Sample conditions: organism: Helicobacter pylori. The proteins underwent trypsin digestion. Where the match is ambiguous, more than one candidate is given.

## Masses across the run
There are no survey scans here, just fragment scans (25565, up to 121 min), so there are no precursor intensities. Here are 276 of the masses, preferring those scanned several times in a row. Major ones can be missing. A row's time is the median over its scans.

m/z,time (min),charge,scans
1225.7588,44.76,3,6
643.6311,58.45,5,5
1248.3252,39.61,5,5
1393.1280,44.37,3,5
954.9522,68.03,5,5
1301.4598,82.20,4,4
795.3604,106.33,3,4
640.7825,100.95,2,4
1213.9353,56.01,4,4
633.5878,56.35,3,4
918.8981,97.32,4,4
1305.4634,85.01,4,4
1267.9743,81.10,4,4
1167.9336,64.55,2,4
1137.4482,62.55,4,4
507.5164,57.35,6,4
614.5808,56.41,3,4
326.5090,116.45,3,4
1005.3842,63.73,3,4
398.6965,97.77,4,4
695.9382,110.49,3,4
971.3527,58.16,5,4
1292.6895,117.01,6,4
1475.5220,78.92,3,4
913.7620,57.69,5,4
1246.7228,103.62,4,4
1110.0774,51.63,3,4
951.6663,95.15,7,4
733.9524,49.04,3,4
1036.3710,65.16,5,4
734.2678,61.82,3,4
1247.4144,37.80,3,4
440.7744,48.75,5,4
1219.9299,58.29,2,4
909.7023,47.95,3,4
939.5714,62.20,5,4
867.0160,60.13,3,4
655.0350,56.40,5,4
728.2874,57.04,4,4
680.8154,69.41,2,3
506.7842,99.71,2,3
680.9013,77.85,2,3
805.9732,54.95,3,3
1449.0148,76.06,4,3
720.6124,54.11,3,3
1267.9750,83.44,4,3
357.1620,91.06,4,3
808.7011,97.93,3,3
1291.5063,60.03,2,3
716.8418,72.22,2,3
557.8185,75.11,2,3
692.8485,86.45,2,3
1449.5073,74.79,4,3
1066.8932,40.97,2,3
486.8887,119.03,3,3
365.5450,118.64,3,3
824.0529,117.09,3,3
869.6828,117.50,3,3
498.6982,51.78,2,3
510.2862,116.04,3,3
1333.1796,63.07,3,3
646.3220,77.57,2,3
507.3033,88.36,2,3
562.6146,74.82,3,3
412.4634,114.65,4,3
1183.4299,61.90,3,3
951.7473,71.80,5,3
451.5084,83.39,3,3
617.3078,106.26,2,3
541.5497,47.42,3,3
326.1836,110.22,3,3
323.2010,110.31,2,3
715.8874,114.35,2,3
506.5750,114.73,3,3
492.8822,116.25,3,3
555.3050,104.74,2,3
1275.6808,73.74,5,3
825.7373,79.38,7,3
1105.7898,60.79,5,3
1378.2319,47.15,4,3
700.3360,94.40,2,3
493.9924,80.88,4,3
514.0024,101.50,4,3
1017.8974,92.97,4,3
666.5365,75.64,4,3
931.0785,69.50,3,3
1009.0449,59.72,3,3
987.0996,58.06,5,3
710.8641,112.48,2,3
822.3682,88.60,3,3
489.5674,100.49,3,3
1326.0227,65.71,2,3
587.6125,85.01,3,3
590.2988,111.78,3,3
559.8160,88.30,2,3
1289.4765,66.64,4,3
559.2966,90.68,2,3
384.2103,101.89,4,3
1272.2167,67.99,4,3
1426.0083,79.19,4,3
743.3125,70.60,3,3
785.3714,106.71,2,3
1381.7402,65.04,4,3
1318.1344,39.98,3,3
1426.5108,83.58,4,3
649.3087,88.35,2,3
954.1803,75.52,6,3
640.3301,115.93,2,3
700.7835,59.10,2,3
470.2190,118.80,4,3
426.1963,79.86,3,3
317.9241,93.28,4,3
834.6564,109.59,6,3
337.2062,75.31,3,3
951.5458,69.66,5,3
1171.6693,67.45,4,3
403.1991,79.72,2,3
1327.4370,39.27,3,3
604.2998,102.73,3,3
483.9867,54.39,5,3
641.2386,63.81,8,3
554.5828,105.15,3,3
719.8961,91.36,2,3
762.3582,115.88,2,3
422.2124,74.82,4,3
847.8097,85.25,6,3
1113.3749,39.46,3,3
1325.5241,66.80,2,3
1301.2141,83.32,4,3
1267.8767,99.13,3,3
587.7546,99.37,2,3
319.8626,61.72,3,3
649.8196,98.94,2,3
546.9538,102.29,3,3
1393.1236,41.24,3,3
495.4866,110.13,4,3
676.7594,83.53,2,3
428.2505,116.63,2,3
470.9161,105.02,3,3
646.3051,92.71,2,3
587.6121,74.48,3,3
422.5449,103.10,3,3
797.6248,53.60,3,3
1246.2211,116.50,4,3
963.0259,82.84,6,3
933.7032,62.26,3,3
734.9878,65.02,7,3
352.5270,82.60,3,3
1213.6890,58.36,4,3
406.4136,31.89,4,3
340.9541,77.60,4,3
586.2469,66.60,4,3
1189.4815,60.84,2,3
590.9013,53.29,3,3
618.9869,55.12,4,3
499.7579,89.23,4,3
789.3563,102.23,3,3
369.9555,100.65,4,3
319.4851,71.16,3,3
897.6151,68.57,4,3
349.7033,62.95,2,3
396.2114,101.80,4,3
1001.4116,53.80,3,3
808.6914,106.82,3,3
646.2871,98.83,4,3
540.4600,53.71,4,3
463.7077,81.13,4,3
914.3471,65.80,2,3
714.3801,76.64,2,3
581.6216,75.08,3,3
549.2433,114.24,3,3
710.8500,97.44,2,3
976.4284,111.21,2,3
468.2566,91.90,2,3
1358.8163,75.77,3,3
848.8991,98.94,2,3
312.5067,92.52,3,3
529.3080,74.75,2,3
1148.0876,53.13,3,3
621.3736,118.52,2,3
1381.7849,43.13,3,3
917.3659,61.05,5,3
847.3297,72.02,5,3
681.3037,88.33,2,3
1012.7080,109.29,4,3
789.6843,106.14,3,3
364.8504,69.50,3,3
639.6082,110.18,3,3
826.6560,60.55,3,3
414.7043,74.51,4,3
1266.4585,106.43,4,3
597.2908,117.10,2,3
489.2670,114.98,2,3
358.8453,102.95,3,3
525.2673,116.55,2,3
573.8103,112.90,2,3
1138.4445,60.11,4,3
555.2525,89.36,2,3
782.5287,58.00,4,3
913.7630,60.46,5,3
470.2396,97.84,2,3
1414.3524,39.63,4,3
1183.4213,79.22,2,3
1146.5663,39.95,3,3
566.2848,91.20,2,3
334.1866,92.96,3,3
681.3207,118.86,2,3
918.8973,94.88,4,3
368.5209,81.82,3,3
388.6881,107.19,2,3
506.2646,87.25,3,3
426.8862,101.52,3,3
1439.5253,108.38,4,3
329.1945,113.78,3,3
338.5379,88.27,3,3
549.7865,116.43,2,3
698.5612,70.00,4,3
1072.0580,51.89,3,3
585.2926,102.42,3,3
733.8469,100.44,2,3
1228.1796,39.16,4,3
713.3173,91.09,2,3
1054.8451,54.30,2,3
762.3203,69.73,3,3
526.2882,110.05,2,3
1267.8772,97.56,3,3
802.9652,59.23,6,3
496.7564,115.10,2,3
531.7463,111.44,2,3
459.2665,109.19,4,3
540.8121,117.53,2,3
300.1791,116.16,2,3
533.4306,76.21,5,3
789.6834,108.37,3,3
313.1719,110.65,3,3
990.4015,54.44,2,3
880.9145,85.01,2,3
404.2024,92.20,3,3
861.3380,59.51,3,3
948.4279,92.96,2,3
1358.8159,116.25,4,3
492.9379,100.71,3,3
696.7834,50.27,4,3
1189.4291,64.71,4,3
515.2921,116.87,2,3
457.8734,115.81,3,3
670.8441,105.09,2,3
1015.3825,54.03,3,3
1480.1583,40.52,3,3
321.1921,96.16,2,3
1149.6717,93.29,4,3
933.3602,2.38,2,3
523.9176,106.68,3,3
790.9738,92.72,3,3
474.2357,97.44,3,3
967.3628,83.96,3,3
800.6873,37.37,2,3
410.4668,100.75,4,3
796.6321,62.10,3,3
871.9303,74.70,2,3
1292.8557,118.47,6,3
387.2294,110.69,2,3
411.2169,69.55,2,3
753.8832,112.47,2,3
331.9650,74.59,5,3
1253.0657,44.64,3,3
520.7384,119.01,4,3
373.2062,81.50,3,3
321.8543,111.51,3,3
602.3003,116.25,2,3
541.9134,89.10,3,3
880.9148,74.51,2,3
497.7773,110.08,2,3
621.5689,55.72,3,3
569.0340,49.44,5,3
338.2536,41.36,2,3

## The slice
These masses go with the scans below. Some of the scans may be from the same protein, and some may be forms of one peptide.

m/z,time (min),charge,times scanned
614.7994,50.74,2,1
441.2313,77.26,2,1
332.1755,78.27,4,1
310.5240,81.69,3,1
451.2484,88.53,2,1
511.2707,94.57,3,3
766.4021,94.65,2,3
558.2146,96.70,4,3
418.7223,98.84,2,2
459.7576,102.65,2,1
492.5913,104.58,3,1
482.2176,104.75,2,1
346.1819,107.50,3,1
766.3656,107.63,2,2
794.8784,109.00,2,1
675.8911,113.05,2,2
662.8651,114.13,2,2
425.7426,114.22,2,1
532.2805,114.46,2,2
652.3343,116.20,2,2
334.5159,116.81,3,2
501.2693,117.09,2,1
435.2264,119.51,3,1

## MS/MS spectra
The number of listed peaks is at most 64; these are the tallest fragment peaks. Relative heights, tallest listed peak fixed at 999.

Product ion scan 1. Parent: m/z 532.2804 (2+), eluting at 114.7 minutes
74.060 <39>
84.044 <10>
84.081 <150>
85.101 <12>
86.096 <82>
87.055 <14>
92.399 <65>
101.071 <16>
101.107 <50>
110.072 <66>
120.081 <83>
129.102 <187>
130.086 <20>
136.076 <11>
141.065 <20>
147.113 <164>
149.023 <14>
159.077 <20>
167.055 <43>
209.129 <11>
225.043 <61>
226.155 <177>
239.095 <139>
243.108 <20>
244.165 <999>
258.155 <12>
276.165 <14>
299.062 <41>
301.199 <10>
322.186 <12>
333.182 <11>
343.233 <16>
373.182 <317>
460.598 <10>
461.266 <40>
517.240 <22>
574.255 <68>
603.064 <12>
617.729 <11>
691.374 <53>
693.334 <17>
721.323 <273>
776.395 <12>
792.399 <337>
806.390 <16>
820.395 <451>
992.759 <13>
Ion assignments:
  147.113 y1 +K
  244.165 y2 +P
  343.233 y3 +V
  691.374 y7
  258.155 b2 +RT
  373.182 b3 +N[Deamidated]
  517.240 b5 +SG
  574.255 b6 +G
  721.323 b7 +F
  820.395 b8 +V
  129.102 y1-H2O
  130.086 y1-NH3
  226.155 y2-H2O
  693.334 a7
  792.399 a8
  74.060 Imm-T
  84.081 Imm-K-NH3
  101.107 Imm-K
  120.081 Imm-F
Proposed sequence: RTN[Deamidated]SGGFVPK, probability 99%
Protein: Neuraminyllactose-binding hemagglutinin (HPATCC43504_01196, A0AAD1G3T1)

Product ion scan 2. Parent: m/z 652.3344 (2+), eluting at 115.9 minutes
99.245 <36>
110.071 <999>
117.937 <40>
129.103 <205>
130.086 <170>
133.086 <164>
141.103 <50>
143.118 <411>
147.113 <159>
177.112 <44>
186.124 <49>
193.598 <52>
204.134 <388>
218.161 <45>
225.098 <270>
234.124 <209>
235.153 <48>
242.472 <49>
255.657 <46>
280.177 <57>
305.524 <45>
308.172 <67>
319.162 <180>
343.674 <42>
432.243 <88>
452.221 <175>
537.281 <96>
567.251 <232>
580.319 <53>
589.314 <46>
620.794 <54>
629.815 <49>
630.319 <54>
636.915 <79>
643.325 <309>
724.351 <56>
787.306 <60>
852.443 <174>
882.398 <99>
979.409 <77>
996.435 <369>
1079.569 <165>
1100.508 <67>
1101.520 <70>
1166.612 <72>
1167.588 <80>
Ion assignments:
  147.113 y1 +K
  319.162 y2 +D[Carbamidomethyl]
  432.243 y3 +L
  724.351 y5 +YE
  852.443 y6 +K
  1079.569 y8 +NI
  1166.612 y9 +S
  225.098 b2 +HS
  452.221 b4 +NI
  580.319 b5 +K
  129.103 y1-H2O
  130.086 y1-NH3
  643.325 precursor-H2O++
  110.071 Imm-H
Proposed sequence: HSNIKYELD[Carbamidomethyl]K, probability 75% or other, probability 25%
Protein: Inorganic pyrophosphatase (ppa, P56153), if the peptide is right

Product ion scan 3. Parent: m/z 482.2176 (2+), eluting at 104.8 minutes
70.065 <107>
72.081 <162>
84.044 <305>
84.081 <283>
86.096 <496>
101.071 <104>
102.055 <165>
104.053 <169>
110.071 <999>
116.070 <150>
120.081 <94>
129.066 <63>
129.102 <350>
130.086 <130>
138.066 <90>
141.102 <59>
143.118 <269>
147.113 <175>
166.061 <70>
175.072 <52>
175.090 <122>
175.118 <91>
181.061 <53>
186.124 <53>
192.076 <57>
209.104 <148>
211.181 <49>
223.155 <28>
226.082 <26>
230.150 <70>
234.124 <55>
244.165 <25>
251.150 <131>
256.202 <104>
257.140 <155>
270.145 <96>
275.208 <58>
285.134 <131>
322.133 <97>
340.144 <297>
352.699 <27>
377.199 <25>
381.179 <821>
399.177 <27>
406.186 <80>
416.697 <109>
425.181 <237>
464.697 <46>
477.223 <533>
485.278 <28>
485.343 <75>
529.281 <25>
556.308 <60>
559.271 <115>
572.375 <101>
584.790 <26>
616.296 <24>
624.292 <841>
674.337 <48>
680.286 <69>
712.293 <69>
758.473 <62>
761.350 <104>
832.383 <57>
Ion assignments:
  175.118 y1 +R
  406.186 y3 +C[Carbamidomethyl]A
  477.223 y4 +A
  624.292 y5 +F
  761.350 y6 +H
  381.179 y6++
  832.383 y7 +A
  416.697 y7++
  340.144 b3 +MAH
  322.133 b3-H2O
  175.090 a2
  209.104 internal-AH
  257.140 internal-HF-CO
  285.134 internal-HF
  104.053 Imm-M
  110.071 Imm-H
  120.081 Imm-F
Proposed sequence: MAHFAC[Carbamidomethyl]AR, probability 99%
Protein: a variant or close relative of Methionine--tRNA ligase (metG, P56127)

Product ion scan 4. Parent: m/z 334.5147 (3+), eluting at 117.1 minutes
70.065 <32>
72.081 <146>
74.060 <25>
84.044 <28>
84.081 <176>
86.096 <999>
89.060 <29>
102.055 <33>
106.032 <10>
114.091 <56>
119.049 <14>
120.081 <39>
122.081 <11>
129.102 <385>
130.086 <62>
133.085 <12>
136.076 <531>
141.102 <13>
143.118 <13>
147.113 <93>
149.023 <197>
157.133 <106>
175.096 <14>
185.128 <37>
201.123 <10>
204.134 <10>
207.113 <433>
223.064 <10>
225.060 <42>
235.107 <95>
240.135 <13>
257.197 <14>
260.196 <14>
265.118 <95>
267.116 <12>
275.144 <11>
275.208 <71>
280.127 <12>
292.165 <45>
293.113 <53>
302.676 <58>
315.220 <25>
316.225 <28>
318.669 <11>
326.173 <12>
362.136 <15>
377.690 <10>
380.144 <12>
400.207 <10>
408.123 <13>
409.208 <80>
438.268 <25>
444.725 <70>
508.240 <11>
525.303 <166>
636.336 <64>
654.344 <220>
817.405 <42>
Ion assignments:
  147.113 y1 +K
  74.060 y1++
  275.208 y2 +K
  438.268 y3 +Y
  525.303 y4 +S
  654.344 y5 +E
  817.405 y6 +Y
  409.208 y6++
  444.725 y7++ +A
  185.128 b2 +LA
  129.102 y1-H2O
  130.086 y1-NH3
  257.197 y2-H2O
  636.336 y5-H2O
  318.669 y5-H2O++
  400.207 y6-H2O++
  157.133 a2
  207.113 internal-AY-CO
  235.107 internal-AY
  265.118 internal-YE-CO
  292.165 internal-YK
  293.113 internal-YE
  362.136 internal-YES-H2O
  380.144 internal-YES
  508.240 internal-ESYK
  84.044 Imm-E-H2O
  84.081 Imm-K-NH3
  86.096 Imm-L/I
  102.055 Imm-E
  136.076 Imm-Y
Proposed sequence: LAYESYKK, probability 99%
Protein: Methyltransferase (AA977_01555, A0A1A9HBD7)

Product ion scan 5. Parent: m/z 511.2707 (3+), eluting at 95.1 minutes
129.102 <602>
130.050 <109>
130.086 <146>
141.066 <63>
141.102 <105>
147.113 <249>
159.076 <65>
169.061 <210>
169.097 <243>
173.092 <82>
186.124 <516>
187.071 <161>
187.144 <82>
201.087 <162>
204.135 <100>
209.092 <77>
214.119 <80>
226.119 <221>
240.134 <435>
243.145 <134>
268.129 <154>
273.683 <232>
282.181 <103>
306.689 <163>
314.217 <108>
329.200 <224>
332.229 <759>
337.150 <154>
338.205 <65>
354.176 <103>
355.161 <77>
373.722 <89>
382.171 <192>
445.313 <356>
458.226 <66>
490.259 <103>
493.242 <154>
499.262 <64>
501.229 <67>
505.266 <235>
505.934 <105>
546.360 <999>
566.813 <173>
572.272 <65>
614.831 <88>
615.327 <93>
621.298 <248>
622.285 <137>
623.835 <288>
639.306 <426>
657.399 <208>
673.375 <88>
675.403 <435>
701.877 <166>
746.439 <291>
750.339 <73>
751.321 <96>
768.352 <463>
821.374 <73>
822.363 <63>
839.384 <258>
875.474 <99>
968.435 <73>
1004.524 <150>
Ion assignments:
  147.113 y1 +K
  332.229 y2 +K[Carbamidomethyl]
  445.313 y3 +I
  546.360 y4 +T
  273.683 y4++
  675.403 y5 +E
  338.205 y5++
  746.439 y6 +A
  373.722 y6++
  875.474 y7 +E
  1004.524 y8 +E
  566.813 y9++ +K
  623.835 y10++ +N
  673.375 y11++ +V
  701.877 y12++ +G
  187.071 b2 +EG
  129.102 y1-H2O
  130.086 y1-NH3
  314.217 y2-H2O
  329.200 y5-H2O++
  614.831 y10-H2O++
  615.327 y10-NH3++
  169.061 b2-H2O
  268.129 b3-H2O
  382.171 b4-H2O
  639.306 b6-H2O
  768.352 b7-H2O
  839.384 b8-H2O
  968.435 b9-H2O
  159.076 a2
  505.266 precursor-H2O+++
  173.092 internal-EA-CO
  186.124 internal-VN-CO
  201.087 internal-EA
  214.119 internal-VN
  243.145 internal-NK
  458.226 internal-KEEA
  501.229 internal-NKEE
Proposed sequence: EGVNKEEAETIK[Carbamidomethyl]K, probability 75% or other, probability 25%
Protein: Large ribosomal subunit protein bL12 (rplL, P55834), if the peptide is right

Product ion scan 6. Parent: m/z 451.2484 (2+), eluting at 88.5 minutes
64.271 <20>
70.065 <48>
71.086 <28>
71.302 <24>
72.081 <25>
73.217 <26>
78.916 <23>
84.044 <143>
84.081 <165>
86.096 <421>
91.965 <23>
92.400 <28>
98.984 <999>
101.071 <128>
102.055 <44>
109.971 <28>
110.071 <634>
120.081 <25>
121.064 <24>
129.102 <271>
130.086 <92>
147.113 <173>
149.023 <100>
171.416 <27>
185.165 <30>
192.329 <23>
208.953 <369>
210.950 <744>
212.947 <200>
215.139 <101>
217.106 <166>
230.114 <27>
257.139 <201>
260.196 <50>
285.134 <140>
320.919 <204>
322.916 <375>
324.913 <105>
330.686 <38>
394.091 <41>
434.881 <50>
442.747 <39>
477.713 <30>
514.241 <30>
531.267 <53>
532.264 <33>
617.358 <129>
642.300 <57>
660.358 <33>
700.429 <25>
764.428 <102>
Ion assignments:
  147.113 y1 +K
  260.196 y2 +L
  617.358 y5 +TQQ
  764.428 y6 +F
  285.134 b2 +HF
  514.241 b4 +TQ
  642.300 b5 +Q
  129.102 y1-H2O
  130.086 y1-NH3
  257.139 a2
  84.044 Imm-Q-NH3
  84.081 Imm-K-NH3
  86.096 Imm-L/I
  101.071 Imm-Q
  110.071 Imm-H
  120.081 Imm-F
Proposed sequence: HFTQQLK, probability 95%
Protein: Flagellar hook-length control protein (BIZ48_06530, A0A1Q9JC78)

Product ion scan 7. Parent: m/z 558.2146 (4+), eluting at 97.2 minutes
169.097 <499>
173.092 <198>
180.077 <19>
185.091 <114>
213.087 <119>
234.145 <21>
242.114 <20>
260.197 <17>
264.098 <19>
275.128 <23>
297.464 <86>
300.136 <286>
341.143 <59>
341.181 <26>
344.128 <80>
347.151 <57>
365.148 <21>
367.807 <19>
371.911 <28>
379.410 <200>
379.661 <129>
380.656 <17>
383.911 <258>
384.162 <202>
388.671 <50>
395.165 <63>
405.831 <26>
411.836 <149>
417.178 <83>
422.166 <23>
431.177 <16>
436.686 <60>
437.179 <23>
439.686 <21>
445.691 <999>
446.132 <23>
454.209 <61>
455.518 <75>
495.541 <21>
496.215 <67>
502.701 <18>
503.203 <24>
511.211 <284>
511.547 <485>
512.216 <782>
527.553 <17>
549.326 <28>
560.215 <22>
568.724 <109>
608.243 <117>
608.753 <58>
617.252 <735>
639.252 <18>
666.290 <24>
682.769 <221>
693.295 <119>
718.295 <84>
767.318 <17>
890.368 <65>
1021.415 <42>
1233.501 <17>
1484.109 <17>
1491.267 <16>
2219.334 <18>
Ion assignments: -
Proposed sequence: unknown

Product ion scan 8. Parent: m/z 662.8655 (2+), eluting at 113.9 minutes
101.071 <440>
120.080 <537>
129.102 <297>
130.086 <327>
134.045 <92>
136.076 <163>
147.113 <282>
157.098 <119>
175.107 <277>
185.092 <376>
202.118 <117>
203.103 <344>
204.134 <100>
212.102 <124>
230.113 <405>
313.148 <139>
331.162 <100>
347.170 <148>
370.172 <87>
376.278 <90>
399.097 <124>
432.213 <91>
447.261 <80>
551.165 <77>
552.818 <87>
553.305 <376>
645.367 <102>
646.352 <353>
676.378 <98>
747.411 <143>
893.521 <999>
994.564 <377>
Ion assignments:
  147.113 y1 +K
  893.521 y8
  447.261 y8++
  994.564 y9 +T
  203.103 b2 +TT
  331.162 b3 +Q
  432.213 b4 +T
  129.102 y1-H2O
  130.086 y1-NH3
  552.818 y10-H2O++
  553.305 y10-NH3++
  185.092 b2-H2O
  313.148 b3-H2O
  175.107 a2
  202.118 internal-TQ-CO
  212.102 internal-TQ-H2O
  230.113 internal-TQ
  676.378 internal-PINHTL
  101.071 Imm-Q
Proposed sequence: TTQTPINHTLAK, probability 90%
Protein: Flagellar hook-length control protein (BIZ48_06530, A0A1Q9JC78)

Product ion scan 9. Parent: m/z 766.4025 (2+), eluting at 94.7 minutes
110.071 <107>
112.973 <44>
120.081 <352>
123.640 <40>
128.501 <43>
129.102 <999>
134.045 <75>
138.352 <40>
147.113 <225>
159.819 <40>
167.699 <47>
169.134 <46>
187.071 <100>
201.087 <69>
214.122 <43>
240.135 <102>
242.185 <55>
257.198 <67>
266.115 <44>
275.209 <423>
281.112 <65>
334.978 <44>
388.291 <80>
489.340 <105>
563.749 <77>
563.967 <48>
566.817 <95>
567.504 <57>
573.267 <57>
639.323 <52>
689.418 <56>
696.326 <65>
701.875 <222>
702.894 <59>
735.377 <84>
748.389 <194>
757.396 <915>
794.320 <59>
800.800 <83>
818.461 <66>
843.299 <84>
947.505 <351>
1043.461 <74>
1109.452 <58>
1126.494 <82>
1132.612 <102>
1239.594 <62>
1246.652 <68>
Ion assignments:
  147.113 y1 +K
  275.209 y2 +K
  388.291 y3 +I
  489.340 y4 +T
  689.418 y6 +AE
  818.461 y7 +E
  947.505 y8 +E
  1132.612 y9 +K[Carbamidomethyl]
  566.817 y9++
  1246.652 y10 +N
  701.875 y12++ +GV
  187.071 b2 +EG
  1043.461 b9
  129.102 y1-H2O
  257.198 y2-H2O
  696.326 b6-H2O
  1126.494 b10-H2O
  563.749 b10-H2O++
  1239.594 b11-H2O
  757.396 precursor-H2O++
  201.087 internal-EA
  242.185 internal-IK
Proposed sequence: EGVNK[Carbamidomethyl]EEAETIKK, probability 75% or other, probability 25%
Protein: Large ribosomal subunit protein bL12 (rplL, P55834), if the peptide is right

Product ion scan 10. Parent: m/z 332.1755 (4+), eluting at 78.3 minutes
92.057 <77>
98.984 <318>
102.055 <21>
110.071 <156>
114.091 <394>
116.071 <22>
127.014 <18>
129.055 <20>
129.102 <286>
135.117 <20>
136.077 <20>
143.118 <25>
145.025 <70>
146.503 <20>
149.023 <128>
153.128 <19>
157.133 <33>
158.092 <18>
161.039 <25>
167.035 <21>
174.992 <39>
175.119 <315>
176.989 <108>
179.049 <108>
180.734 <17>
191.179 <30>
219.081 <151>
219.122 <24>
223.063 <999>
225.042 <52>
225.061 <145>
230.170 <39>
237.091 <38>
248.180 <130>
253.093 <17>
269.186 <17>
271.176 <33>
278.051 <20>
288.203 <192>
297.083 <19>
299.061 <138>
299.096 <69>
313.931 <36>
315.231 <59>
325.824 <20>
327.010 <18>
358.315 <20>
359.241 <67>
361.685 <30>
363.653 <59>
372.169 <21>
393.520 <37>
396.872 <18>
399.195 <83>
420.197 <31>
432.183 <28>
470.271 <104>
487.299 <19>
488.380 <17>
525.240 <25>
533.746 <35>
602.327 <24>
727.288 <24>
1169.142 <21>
Ion assignments:
  175.119 y1 +R
  288.203 y2 +I
  359.241 y3 +A
  487.299 y4 +Q
  602.327 y5 +D
  420.197 b7++
  158.092 y1-NH3
  271.176 y2-NH3
  470.271 y4-NH3
  361.685 y6-NH3++
  533.746 y9-H2O++
  102.055 Imm-E
  110.071 Imm-H
Proposed sequence: IKETDHDQAIR, probability 99%
Protein: Neuraminyllactose-binding hemagglutinin (HPATCC43504_01196, A0AAD1G3T1)

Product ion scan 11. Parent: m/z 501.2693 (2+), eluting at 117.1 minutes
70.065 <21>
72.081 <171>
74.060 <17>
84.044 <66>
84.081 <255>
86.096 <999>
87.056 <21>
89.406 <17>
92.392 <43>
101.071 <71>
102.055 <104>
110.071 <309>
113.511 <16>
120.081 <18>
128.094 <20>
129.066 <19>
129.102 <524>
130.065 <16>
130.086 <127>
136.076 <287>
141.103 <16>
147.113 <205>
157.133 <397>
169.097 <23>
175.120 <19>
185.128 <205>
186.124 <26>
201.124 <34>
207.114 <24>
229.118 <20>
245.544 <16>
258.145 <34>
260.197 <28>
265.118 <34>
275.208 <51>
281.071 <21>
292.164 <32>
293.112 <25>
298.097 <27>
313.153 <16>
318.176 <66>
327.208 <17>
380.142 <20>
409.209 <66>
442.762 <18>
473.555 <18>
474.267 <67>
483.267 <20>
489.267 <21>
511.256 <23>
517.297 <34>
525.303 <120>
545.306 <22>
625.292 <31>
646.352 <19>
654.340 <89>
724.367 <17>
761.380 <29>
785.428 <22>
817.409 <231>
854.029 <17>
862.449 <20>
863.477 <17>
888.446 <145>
Same neutral mass as scan 4, in a different charge state and at about the same time. The peaks in common include scan 4's b2, y1, y2, y4, y5, y6 and y6++.
Ion assignments:
  147.113 y1 +K
  275.208 y2 +K
  525.303 y4 +SY
  654.340 y5 +E
  817.409 y6 +Y
  409.209 y6++
  888.446 y7 +A
  185.128 b2 +LA
  129.102 y1-H2O
  130.086 y1-NH3
  157.133 a2
  265.118 internal-YE-CO
  292.164 internal-YK
  293.112 internal-YE
  380.142 internal-YES
  84.044 Imm-E-H2O
  84.081 Imm-K-NH3
  86.096 Imm-L/I
  102.055 Imm-E
  136.076 Imm-Y
Proposed sequence: LAYESYKK, probability 99%
Protein: Methyltransferase (AA977_01555, A0A1A9HBD7)

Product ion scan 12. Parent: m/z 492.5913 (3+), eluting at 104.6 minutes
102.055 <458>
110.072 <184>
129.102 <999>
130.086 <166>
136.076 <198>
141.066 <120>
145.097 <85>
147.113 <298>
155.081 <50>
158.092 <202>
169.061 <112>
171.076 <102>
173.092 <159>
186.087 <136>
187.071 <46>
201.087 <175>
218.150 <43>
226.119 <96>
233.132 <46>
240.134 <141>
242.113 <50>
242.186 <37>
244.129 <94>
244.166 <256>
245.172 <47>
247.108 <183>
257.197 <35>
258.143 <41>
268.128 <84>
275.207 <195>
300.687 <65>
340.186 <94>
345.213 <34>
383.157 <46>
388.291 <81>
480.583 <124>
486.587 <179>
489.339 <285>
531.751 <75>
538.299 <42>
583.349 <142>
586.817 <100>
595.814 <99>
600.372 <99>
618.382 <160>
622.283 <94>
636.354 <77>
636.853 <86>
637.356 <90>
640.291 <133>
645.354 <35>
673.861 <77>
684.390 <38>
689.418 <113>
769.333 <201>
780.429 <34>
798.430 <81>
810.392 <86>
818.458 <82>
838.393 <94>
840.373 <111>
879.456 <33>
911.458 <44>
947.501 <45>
Ion assignments:
  147.113 y1 +K
  275.207 y2 +K
  388.291 y3 +I
  489.339 y4 +T
  245.172 y4++
  618.382 y5 +E
  689.418 y6 +A
  345.213 y6++
  818.458 y7 +E
  947.501 y8 +E
  538.299 y9++ +K
  595.814 y10++ +N[Deamidated]
  645.354 y11++ +V
  673.861 y12++ +G
  187.071 b2 +EG
  129.102 y1-H2O
  130.086 y1-NH3
  257.197 y2-H2O
  600.372 y5-H2O
  300.687 y5-H2O++
  586.817 y10-H2O++
  169.061 b2-H2O
  268.128 b3-H2O
  383.157 b4-H2O
  640.291 b6-H2O
  769.333 b7-H2O
  840.373 b8-H2O
  102.055 a1
  258.143 a3
  486.587 precursor-H2O+++
  173.092 internal-EA-CO
  201.087 internal-EA
  242.186 internal-IK
  244.129 internal-N[Deamidated]K
Proposed sequence: EGVN[Deamidated]KEEAETIKK, probability 99%
Protein: Large ribosomal subunit protein bL12 (rplL, P55834)

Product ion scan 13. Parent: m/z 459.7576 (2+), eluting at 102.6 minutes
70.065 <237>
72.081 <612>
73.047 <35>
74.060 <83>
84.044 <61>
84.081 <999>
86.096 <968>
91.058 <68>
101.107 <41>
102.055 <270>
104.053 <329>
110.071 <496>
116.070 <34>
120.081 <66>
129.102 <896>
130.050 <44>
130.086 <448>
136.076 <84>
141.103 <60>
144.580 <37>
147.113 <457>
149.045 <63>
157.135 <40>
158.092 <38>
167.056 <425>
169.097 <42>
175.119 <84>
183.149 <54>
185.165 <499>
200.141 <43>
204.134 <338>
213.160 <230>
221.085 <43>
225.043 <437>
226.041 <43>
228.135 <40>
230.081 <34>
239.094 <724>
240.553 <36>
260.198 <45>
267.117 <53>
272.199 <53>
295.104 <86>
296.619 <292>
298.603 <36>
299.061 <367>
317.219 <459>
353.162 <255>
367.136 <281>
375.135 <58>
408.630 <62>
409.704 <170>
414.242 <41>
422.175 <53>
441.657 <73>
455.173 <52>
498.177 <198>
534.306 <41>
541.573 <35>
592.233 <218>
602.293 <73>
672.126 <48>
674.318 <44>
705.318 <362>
Ion assignments: -
Proposed sequence: no reliable match

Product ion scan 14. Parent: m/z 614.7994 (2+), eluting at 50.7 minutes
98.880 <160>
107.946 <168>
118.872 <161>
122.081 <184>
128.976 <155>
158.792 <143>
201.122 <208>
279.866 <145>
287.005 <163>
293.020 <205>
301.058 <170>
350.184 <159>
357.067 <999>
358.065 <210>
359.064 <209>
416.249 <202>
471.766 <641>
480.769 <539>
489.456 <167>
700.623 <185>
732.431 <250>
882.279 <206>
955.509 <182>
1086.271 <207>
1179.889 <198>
Ion assignments: -
Proposed sequence: unassigned

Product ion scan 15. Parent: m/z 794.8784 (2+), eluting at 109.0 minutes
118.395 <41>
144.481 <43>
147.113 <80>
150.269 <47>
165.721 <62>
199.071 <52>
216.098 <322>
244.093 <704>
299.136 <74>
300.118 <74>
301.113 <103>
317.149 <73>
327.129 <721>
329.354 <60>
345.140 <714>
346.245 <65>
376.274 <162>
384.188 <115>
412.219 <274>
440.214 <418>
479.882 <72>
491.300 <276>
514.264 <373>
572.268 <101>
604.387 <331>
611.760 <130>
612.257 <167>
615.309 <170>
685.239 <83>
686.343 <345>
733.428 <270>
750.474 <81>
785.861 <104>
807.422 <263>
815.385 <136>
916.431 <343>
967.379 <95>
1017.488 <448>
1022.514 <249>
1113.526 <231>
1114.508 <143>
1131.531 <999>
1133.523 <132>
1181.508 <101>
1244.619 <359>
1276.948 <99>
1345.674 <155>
Ion assignments:
  147.113 y1 +K
  514.264 y4 +HET
  615.309 y5 +T
  686.343 y6 +A
  815.385 y7 +E
  916.431 y8 +T
  1017.488 y9 +T
  1131.531 y10 +N
  1244.619 y11 +I
  1345.674 y12 +T
  244.093 b2 +[Carbamidomethyl]-AD
  345.140 b3 +T
  572.268 b5 +IN
  1113.526 y10-H2O
  1114.508 y10-NH3
  327.129 b3-H2O
  440.214 b4-H2O
  216.098 a2
  317.149 a3
  785.861 precursor-H2O++
Proposed sequence: [Carbamidomethyl]-ADTINTTEATHETK, probability 75% or other, probability 25%
Protein: CagZeta protein (cagZeta, E0WJ53), if the peptide is right

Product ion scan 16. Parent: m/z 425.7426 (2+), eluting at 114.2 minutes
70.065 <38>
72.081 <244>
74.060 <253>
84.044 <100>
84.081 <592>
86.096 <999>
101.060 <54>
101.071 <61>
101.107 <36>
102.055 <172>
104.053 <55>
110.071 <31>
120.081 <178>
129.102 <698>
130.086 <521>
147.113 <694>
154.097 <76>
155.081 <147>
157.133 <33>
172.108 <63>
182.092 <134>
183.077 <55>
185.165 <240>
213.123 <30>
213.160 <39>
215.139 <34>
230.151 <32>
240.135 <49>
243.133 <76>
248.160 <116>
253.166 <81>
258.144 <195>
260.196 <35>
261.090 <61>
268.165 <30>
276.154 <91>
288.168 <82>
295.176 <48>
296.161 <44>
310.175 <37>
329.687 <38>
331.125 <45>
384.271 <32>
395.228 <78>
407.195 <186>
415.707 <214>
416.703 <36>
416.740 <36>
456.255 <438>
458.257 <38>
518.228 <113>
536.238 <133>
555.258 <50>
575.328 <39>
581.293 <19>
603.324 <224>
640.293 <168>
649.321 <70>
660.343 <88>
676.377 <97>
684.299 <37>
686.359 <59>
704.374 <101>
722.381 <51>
Ion assignments:
  147.113 y1 +K
  248.160 y2 +T
  395.228 y3 +F
  581.293 y5 +AD
  456.255 b4
  603.324 b5 +F
  704.374 b6 +T
  129.102 y1-H2O
  130.086 y1-NH3
  230.151 y2-H2O
  253.166 b2-NH3
  686.359 b6-H2O
  575.328 a5
  676.377 a6
  416.740 precursor-H2O++
  74.060 Imm-T
  84.081 Imm-K-NH3
  86.096 Imm-L/I
  101.107 Imm-K
  120.081 Imm-F
Proposed sequence: LRADFTK, probability 90%
Protein: Bifunctional DNA-directed RNA polymerase subunit beta-beta' (rpoBC, O25806)

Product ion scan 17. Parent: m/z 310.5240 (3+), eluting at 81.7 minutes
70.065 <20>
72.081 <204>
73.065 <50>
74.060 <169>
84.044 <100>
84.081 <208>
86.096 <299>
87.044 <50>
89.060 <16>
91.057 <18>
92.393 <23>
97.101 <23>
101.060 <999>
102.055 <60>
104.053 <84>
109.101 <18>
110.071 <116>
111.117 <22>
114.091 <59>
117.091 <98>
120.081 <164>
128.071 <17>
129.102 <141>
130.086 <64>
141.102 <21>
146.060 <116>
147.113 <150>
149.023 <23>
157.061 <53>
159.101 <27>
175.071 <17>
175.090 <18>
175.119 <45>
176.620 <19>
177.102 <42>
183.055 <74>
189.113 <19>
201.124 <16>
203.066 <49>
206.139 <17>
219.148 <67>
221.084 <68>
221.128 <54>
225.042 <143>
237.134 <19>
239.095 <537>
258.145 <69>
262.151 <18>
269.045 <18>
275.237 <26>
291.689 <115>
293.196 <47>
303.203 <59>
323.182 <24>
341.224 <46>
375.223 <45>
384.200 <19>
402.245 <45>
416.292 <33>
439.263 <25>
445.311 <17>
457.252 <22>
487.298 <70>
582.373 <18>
Ion assignments:
  147.113 y1 +K
  74.060 y1++
  445.311 y3 +K[Carbamidomethyl]I
  582.373 y4 +H
  291.689 y4++
  341.224 y5++ +V
  129.102 y1-H2O
  130.086 y1-NH3
  221.128 a2
  384.200 internal-FVH
  72.081 Imm-V
  84.081 Imm-K-NH3
  86.096 Imm-L/I
  110.071 Imm-H
  120.081 Imm-F
Proposed sequence: TFVHK[Carbamidomethyl]IK, probability 45% or TFVH[Carbamidomethyl]KIK, probability 10% or other, probability 45%
The peaks do not settle the modification site.
Protein: Neuraminyllactose-binding hemagglutinin (HPATCC43504_01196, A0AAD1G3T1), if the peptide is right

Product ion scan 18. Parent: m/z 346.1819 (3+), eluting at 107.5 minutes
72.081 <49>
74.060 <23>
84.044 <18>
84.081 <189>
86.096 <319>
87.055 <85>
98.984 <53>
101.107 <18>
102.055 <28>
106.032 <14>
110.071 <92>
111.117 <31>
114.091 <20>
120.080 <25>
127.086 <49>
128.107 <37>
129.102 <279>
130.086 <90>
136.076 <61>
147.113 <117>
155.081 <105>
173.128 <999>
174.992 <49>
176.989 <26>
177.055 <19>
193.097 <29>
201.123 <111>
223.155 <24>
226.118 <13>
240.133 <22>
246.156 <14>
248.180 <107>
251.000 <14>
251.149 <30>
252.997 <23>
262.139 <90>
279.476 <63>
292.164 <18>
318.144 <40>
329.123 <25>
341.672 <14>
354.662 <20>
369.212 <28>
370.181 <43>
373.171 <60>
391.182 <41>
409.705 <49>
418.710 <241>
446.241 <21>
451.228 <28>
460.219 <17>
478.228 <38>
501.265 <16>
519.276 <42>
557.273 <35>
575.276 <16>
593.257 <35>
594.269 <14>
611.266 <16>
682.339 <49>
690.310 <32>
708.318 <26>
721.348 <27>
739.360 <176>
Ion assignments:
  147.113 y1 +K
  74.060 y1++
  262.139 y2 +D
  391.182 y3 +E
  519.276 y4 +K
  682.339 y5 +Y
  341.672 y5++
  739.360 y6 +G
  370.181 y6++
  418.710 y7++ +P
  279.476 y7+++
  201.123 b2 +SL
  129.102 y1-H2O
  130.086 y1-NH3
  373.171 y3-H2O
  501.265 y4-H2O
  721.348 y6-H2O
  409.705 y7-H2O++
  173.128 a2
  127.086 internal-PG-CO
  155.081 internal-PG
  292.164 internal-YK
  318.144 internal-PGY
  446.241 internal-PGYK
  478.228 internal-GYKE
  690.310 internal-PGYKED
  84.044 Imm-E-H2O
  84.081 Imm-K-NH3
  86.096 Imm-L/I
  101.107 Imm-K
  102.055 Imm-E
  136.076 Imm-Y
Proposed sequence: SLPGYKEDK, probability 99%
Protein: Catalase (katA, P77872)

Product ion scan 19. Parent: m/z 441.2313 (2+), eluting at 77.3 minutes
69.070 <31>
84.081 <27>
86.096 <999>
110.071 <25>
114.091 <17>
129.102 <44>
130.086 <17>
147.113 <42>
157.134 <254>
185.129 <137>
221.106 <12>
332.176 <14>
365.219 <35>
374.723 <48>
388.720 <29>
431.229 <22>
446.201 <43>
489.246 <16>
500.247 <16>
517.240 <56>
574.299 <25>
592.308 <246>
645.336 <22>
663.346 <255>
Ion assignments:
  147.113 y1 +K
  365.219 y3 +AF
  185.129 b2 +AL
  517.240 b5 +GQM[Oxidation]
  129.102 y1-H2O
  130.086 y1-NH3
  157.134 a2
  489.246 a5
  84.081 Imm-K-NH3
  86.096 Imm-L/I
Proposed sequence: ALGQM[Oxidation]AFK, probability 30% or other, probability 70%
Protein: Vacuolating cytotoxin autotransporter (AA977_01440, A0A1A9HEA1), if the peptide is right

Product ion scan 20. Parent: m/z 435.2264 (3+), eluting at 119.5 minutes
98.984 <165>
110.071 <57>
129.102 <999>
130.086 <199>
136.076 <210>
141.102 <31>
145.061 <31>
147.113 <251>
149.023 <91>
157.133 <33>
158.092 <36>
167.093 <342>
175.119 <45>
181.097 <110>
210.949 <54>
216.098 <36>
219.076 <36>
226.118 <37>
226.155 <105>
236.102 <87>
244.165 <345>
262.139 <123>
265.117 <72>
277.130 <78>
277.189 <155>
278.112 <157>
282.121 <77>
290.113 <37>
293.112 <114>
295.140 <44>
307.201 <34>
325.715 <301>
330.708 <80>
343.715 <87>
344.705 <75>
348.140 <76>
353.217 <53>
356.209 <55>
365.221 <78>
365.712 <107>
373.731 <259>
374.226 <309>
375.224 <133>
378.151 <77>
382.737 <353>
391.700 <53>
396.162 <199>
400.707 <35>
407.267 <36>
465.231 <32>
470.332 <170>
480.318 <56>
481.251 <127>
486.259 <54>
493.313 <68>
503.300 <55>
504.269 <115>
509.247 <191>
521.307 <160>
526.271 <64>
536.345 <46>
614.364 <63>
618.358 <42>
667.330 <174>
Ion assignments:
  147.113 y1 +K
  262.139 y2 +D
  375.224 y3 +L
  504.269 y4 +E
  667.330 y5 +Y
  282.121 b2 +[Carbamidomethyl]-HS
  396.162 b3 +N
  509.247 b4 +I
  400.707 b6++ +KY
  465.231 b7++ +E
  129.102 y1-H2O
  130.086 y1-NH3
  486.259 y4-H2O
  378.151 b3-H2O
  391.700 b6-H2O++
  167.093 a1
  481.251 a4
  110.071 Imm-H
  136.076 Imm-Y
Proposed sequence: [Carbamidomethyl]-HSNIKYELDK, probability 55% or H[Carbamidomethyl]SNIKYELDK, probability 20% or other, probability 25%
The peaks do not settle the modification site.
Protein: Inorganic pyrophosphatase (ppa, P56153), if the peptide is right

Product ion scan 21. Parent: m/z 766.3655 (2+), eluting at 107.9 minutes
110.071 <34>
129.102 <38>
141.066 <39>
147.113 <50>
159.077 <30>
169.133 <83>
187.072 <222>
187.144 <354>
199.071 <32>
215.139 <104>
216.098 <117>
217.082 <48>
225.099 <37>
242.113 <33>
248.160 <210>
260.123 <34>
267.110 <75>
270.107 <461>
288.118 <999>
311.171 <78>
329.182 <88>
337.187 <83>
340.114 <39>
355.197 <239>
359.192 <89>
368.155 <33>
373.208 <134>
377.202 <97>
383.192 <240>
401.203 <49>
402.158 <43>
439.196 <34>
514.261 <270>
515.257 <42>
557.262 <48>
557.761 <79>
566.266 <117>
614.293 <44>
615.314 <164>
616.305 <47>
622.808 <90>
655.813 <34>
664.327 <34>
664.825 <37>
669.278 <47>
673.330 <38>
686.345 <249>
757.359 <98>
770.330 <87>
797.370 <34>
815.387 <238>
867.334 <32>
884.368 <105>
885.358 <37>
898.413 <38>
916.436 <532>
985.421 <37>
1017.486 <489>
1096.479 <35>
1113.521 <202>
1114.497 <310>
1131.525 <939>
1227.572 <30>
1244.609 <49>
Ion assignments:
  147.113 y1 +K
  248.160 y2 +T
  377.202 y3 +E
  514.261 y4 +H
  615.314 y5 +T
  686.345 y6 +A
  815.387 y7 +E
  916.436 y8 +T
  1017.486 y9 +T
  1131.525 y10 +N
  566.266 y10++
  1244.609 y11 +I
  622.808 y11++
  673.330 y12++ +T
  187.072 b2 +AD
  288.118 b3 +T
  401.203 b4 +I
  129.102 y1-H2O
  359.192 y3-H2O
  797.370 y7-H2O
  1113.521 y10-H2O
  1114.497 y10-NH3
  557.262 y10-H2O++
  1227.572 y11-NH3
  614.293 y11-NH3++
  664.327 y12-H2O++
  664.825 y12-NH3++
  270.107 b3-H2O
  383.192 b4-H2O
  159.077 a2
  260.123 a3
  373.208 a4
  757.359 precursor-H2O++
  187.144 internal-TI-CO
  199.071 internal-DT-H2O
  215.139 internal-TI
  216.098 internal-NT
  217.082 internal-DT
  267.110 internal-HE
  311.171 internal-TIN-H2O
  329.182 internal-TIN
  368.155 internal-THE
  439.196 internal-EATH
  110.071 Imm-H
Proposed sequence: ADTINTTEATHETK, probability 99%
Protein: CagZeta protein (cagZeta, E0WJ53)

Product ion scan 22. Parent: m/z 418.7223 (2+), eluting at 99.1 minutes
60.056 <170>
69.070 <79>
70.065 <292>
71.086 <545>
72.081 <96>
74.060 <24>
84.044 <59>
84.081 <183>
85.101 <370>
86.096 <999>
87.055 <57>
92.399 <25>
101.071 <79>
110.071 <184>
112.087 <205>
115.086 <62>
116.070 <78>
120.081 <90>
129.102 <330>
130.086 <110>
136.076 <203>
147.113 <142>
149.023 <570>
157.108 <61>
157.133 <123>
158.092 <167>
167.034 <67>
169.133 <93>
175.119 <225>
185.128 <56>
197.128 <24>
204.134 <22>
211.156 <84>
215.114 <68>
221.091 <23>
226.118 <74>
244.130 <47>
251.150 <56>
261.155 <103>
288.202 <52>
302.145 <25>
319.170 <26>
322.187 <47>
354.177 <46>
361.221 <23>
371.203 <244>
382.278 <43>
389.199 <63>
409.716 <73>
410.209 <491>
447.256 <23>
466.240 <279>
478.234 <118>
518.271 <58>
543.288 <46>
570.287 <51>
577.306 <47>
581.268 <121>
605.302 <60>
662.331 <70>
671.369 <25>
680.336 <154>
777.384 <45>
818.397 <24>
Ion assignments:
  175.119 y1 +R
  319.170 y3 +SG
  466.240 y4 +F
  581.268 y5 +D
  680.336 y6 +V
  371.203 b3 +RVD
  518.271 b4 +F
  605.302 b5 +S
  662.331 b6 +G
  157.108 y1-H2O
  158.092 y1-NH3
  215.114 y2-NH3
  302.145 y3-NH3
  354.177 b3-NH3
  577.306 a5
  409.716 precursor-H2O++
  410.209 precursor-NH3++
  72.081 Imm-V
  112.087 Imm-R-NH3
  120.081 Imm-F
Proposed sequence: RVDFSGR, probability 99%
Protein: Bifunctional DNA-directed RNA polymerase subunit beta-beta' (rpoBC, O25806)

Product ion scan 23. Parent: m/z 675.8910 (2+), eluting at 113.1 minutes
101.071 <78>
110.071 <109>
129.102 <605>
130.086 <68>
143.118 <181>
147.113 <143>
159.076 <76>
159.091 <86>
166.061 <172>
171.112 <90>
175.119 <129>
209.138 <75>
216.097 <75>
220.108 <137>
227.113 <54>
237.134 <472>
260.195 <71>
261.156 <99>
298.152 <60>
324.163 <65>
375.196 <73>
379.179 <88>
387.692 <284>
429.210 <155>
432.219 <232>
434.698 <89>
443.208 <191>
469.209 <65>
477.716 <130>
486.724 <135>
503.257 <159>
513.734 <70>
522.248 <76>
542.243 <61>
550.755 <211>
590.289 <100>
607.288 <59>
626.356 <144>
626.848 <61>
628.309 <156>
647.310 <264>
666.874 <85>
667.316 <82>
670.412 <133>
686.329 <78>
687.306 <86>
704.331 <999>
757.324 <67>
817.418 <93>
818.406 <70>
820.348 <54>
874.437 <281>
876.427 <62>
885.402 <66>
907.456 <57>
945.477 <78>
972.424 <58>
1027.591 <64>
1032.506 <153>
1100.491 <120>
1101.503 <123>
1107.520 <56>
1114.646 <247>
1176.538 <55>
Ion assignments:
  147.113 y1 +K
  260.195 y2 +L
  670.412 y6
  1114.646 y10
  626.356 y11++ +H
  237.134 b2 +VH
  324.163 b3 +S
  907.456 b8
  129.102 y1-H2O
  130.086 y1-NH3
  209.138 a2
  101.071 Imm-Q
  110.071 Imm-H
Proposed sequence: VHSTQKPEALLK, probability 95%
Protein: Methyltransferase (EGV97_02475, A0A7Z6V039)

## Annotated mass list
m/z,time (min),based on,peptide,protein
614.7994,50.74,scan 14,unlabelled,-
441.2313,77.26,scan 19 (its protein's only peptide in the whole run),ALGQM[Oxidation]AFK (only a guess),"Vacuolating cytotoxin autotransporter (A0A1A9HEA1), if the peptide is right (rests on one peptide)"
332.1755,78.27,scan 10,IKETDHDQAIR,Neuraminyllactose-binding hemagglutinin (A0AAD1G3T1)
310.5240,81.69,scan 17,TFVHK[Carbamidomethyl]IK (only a guess),"Neuraminyllactose-binding hemagglutinin (A0AAD1G3T1), if the peptide is right"
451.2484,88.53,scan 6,HFTQQLK,Flagellar hook-length control protein (A0A1Q9JC78)
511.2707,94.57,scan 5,EGVNKEEAETIK[Carbamidomethyl]K (uncertain),"rplL, if the peptide is right"
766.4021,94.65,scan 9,EGVNK[Carbamidomethyl]EEAETIKK (uncertain),"rplL, if the peptide is right"
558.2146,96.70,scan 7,unlabelled,-
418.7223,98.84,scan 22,RVDFSGR,rpoBC
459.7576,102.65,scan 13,unlabelled,-
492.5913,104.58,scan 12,EGVN[Deamidated]KEEAETIKK,rplL
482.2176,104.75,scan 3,MAHFAC[Carbamidomethyl]AR,a variant or close relative of metG
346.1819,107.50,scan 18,SLPGYKEDK,katA
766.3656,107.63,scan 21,ADTINTTEATHETK,cagZeta
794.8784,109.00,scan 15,[Carbamidomethyl]-ADTINTTEATHETK (uncertain),"cagZeta, if the peptide is right"
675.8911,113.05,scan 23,VHSTQKPEALLK,Methyltransferase (A0A7Z6V039)
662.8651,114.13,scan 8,TTQTPINHTLAK,Flagellar hook-length control protein (A0A1Q9JC78)
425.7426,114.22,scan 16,LRADFTK,rpoBC
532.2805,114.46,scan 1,RTN[Deamidated]SGGFVPK,Neuraminyllactose-binding hemagglutinin (A0AAD1G3T1)
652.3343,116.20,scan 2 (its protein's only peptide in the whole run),HSNIKYELD[Carbamidomethyl]K (uncertain),"ppa, if the peptide is right (rests on one peptide)"
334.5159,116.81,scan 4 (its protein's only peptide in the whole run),LAYESYKK,Methyltransferase (A0A1A9HBD7) (rests on one peptide)
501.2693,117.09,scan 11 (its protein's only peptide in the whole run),LAYESYKK,Methyltransferase (A0A1A9HBD7) (rests on one peptide)
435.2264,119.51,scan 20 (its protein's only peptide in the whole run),[Carbamidomethyl]-HSNIKYELDK (uncertain),"ppa, if the peptide is right (rests on one peptide)"

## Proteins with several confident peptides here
- Scans 1 and 10: 2 peptides of Neuraminyllactose-binding hemagglutinin (HPATCC43504_01196, A0AAD1G3T1). These scans cover residues 187-196 and 202-212 of its 249 residues. Scan 17 may belong here too.
- Scans 6 and 8: 2 peptides of Flagellar hook-length control protein (BIZ48_06530, A0A1Q9JC78). These scans cover residues 225-236 and 391-397 of its 522 residues.
- Scans 16 and 22: 2 peptides of Bifunctional DNA-directed RNA polymerase subunit beta-beta' (rpoBC, O25806). These scans cover residues 11-17 and 1735-1741 of its 2890 residues.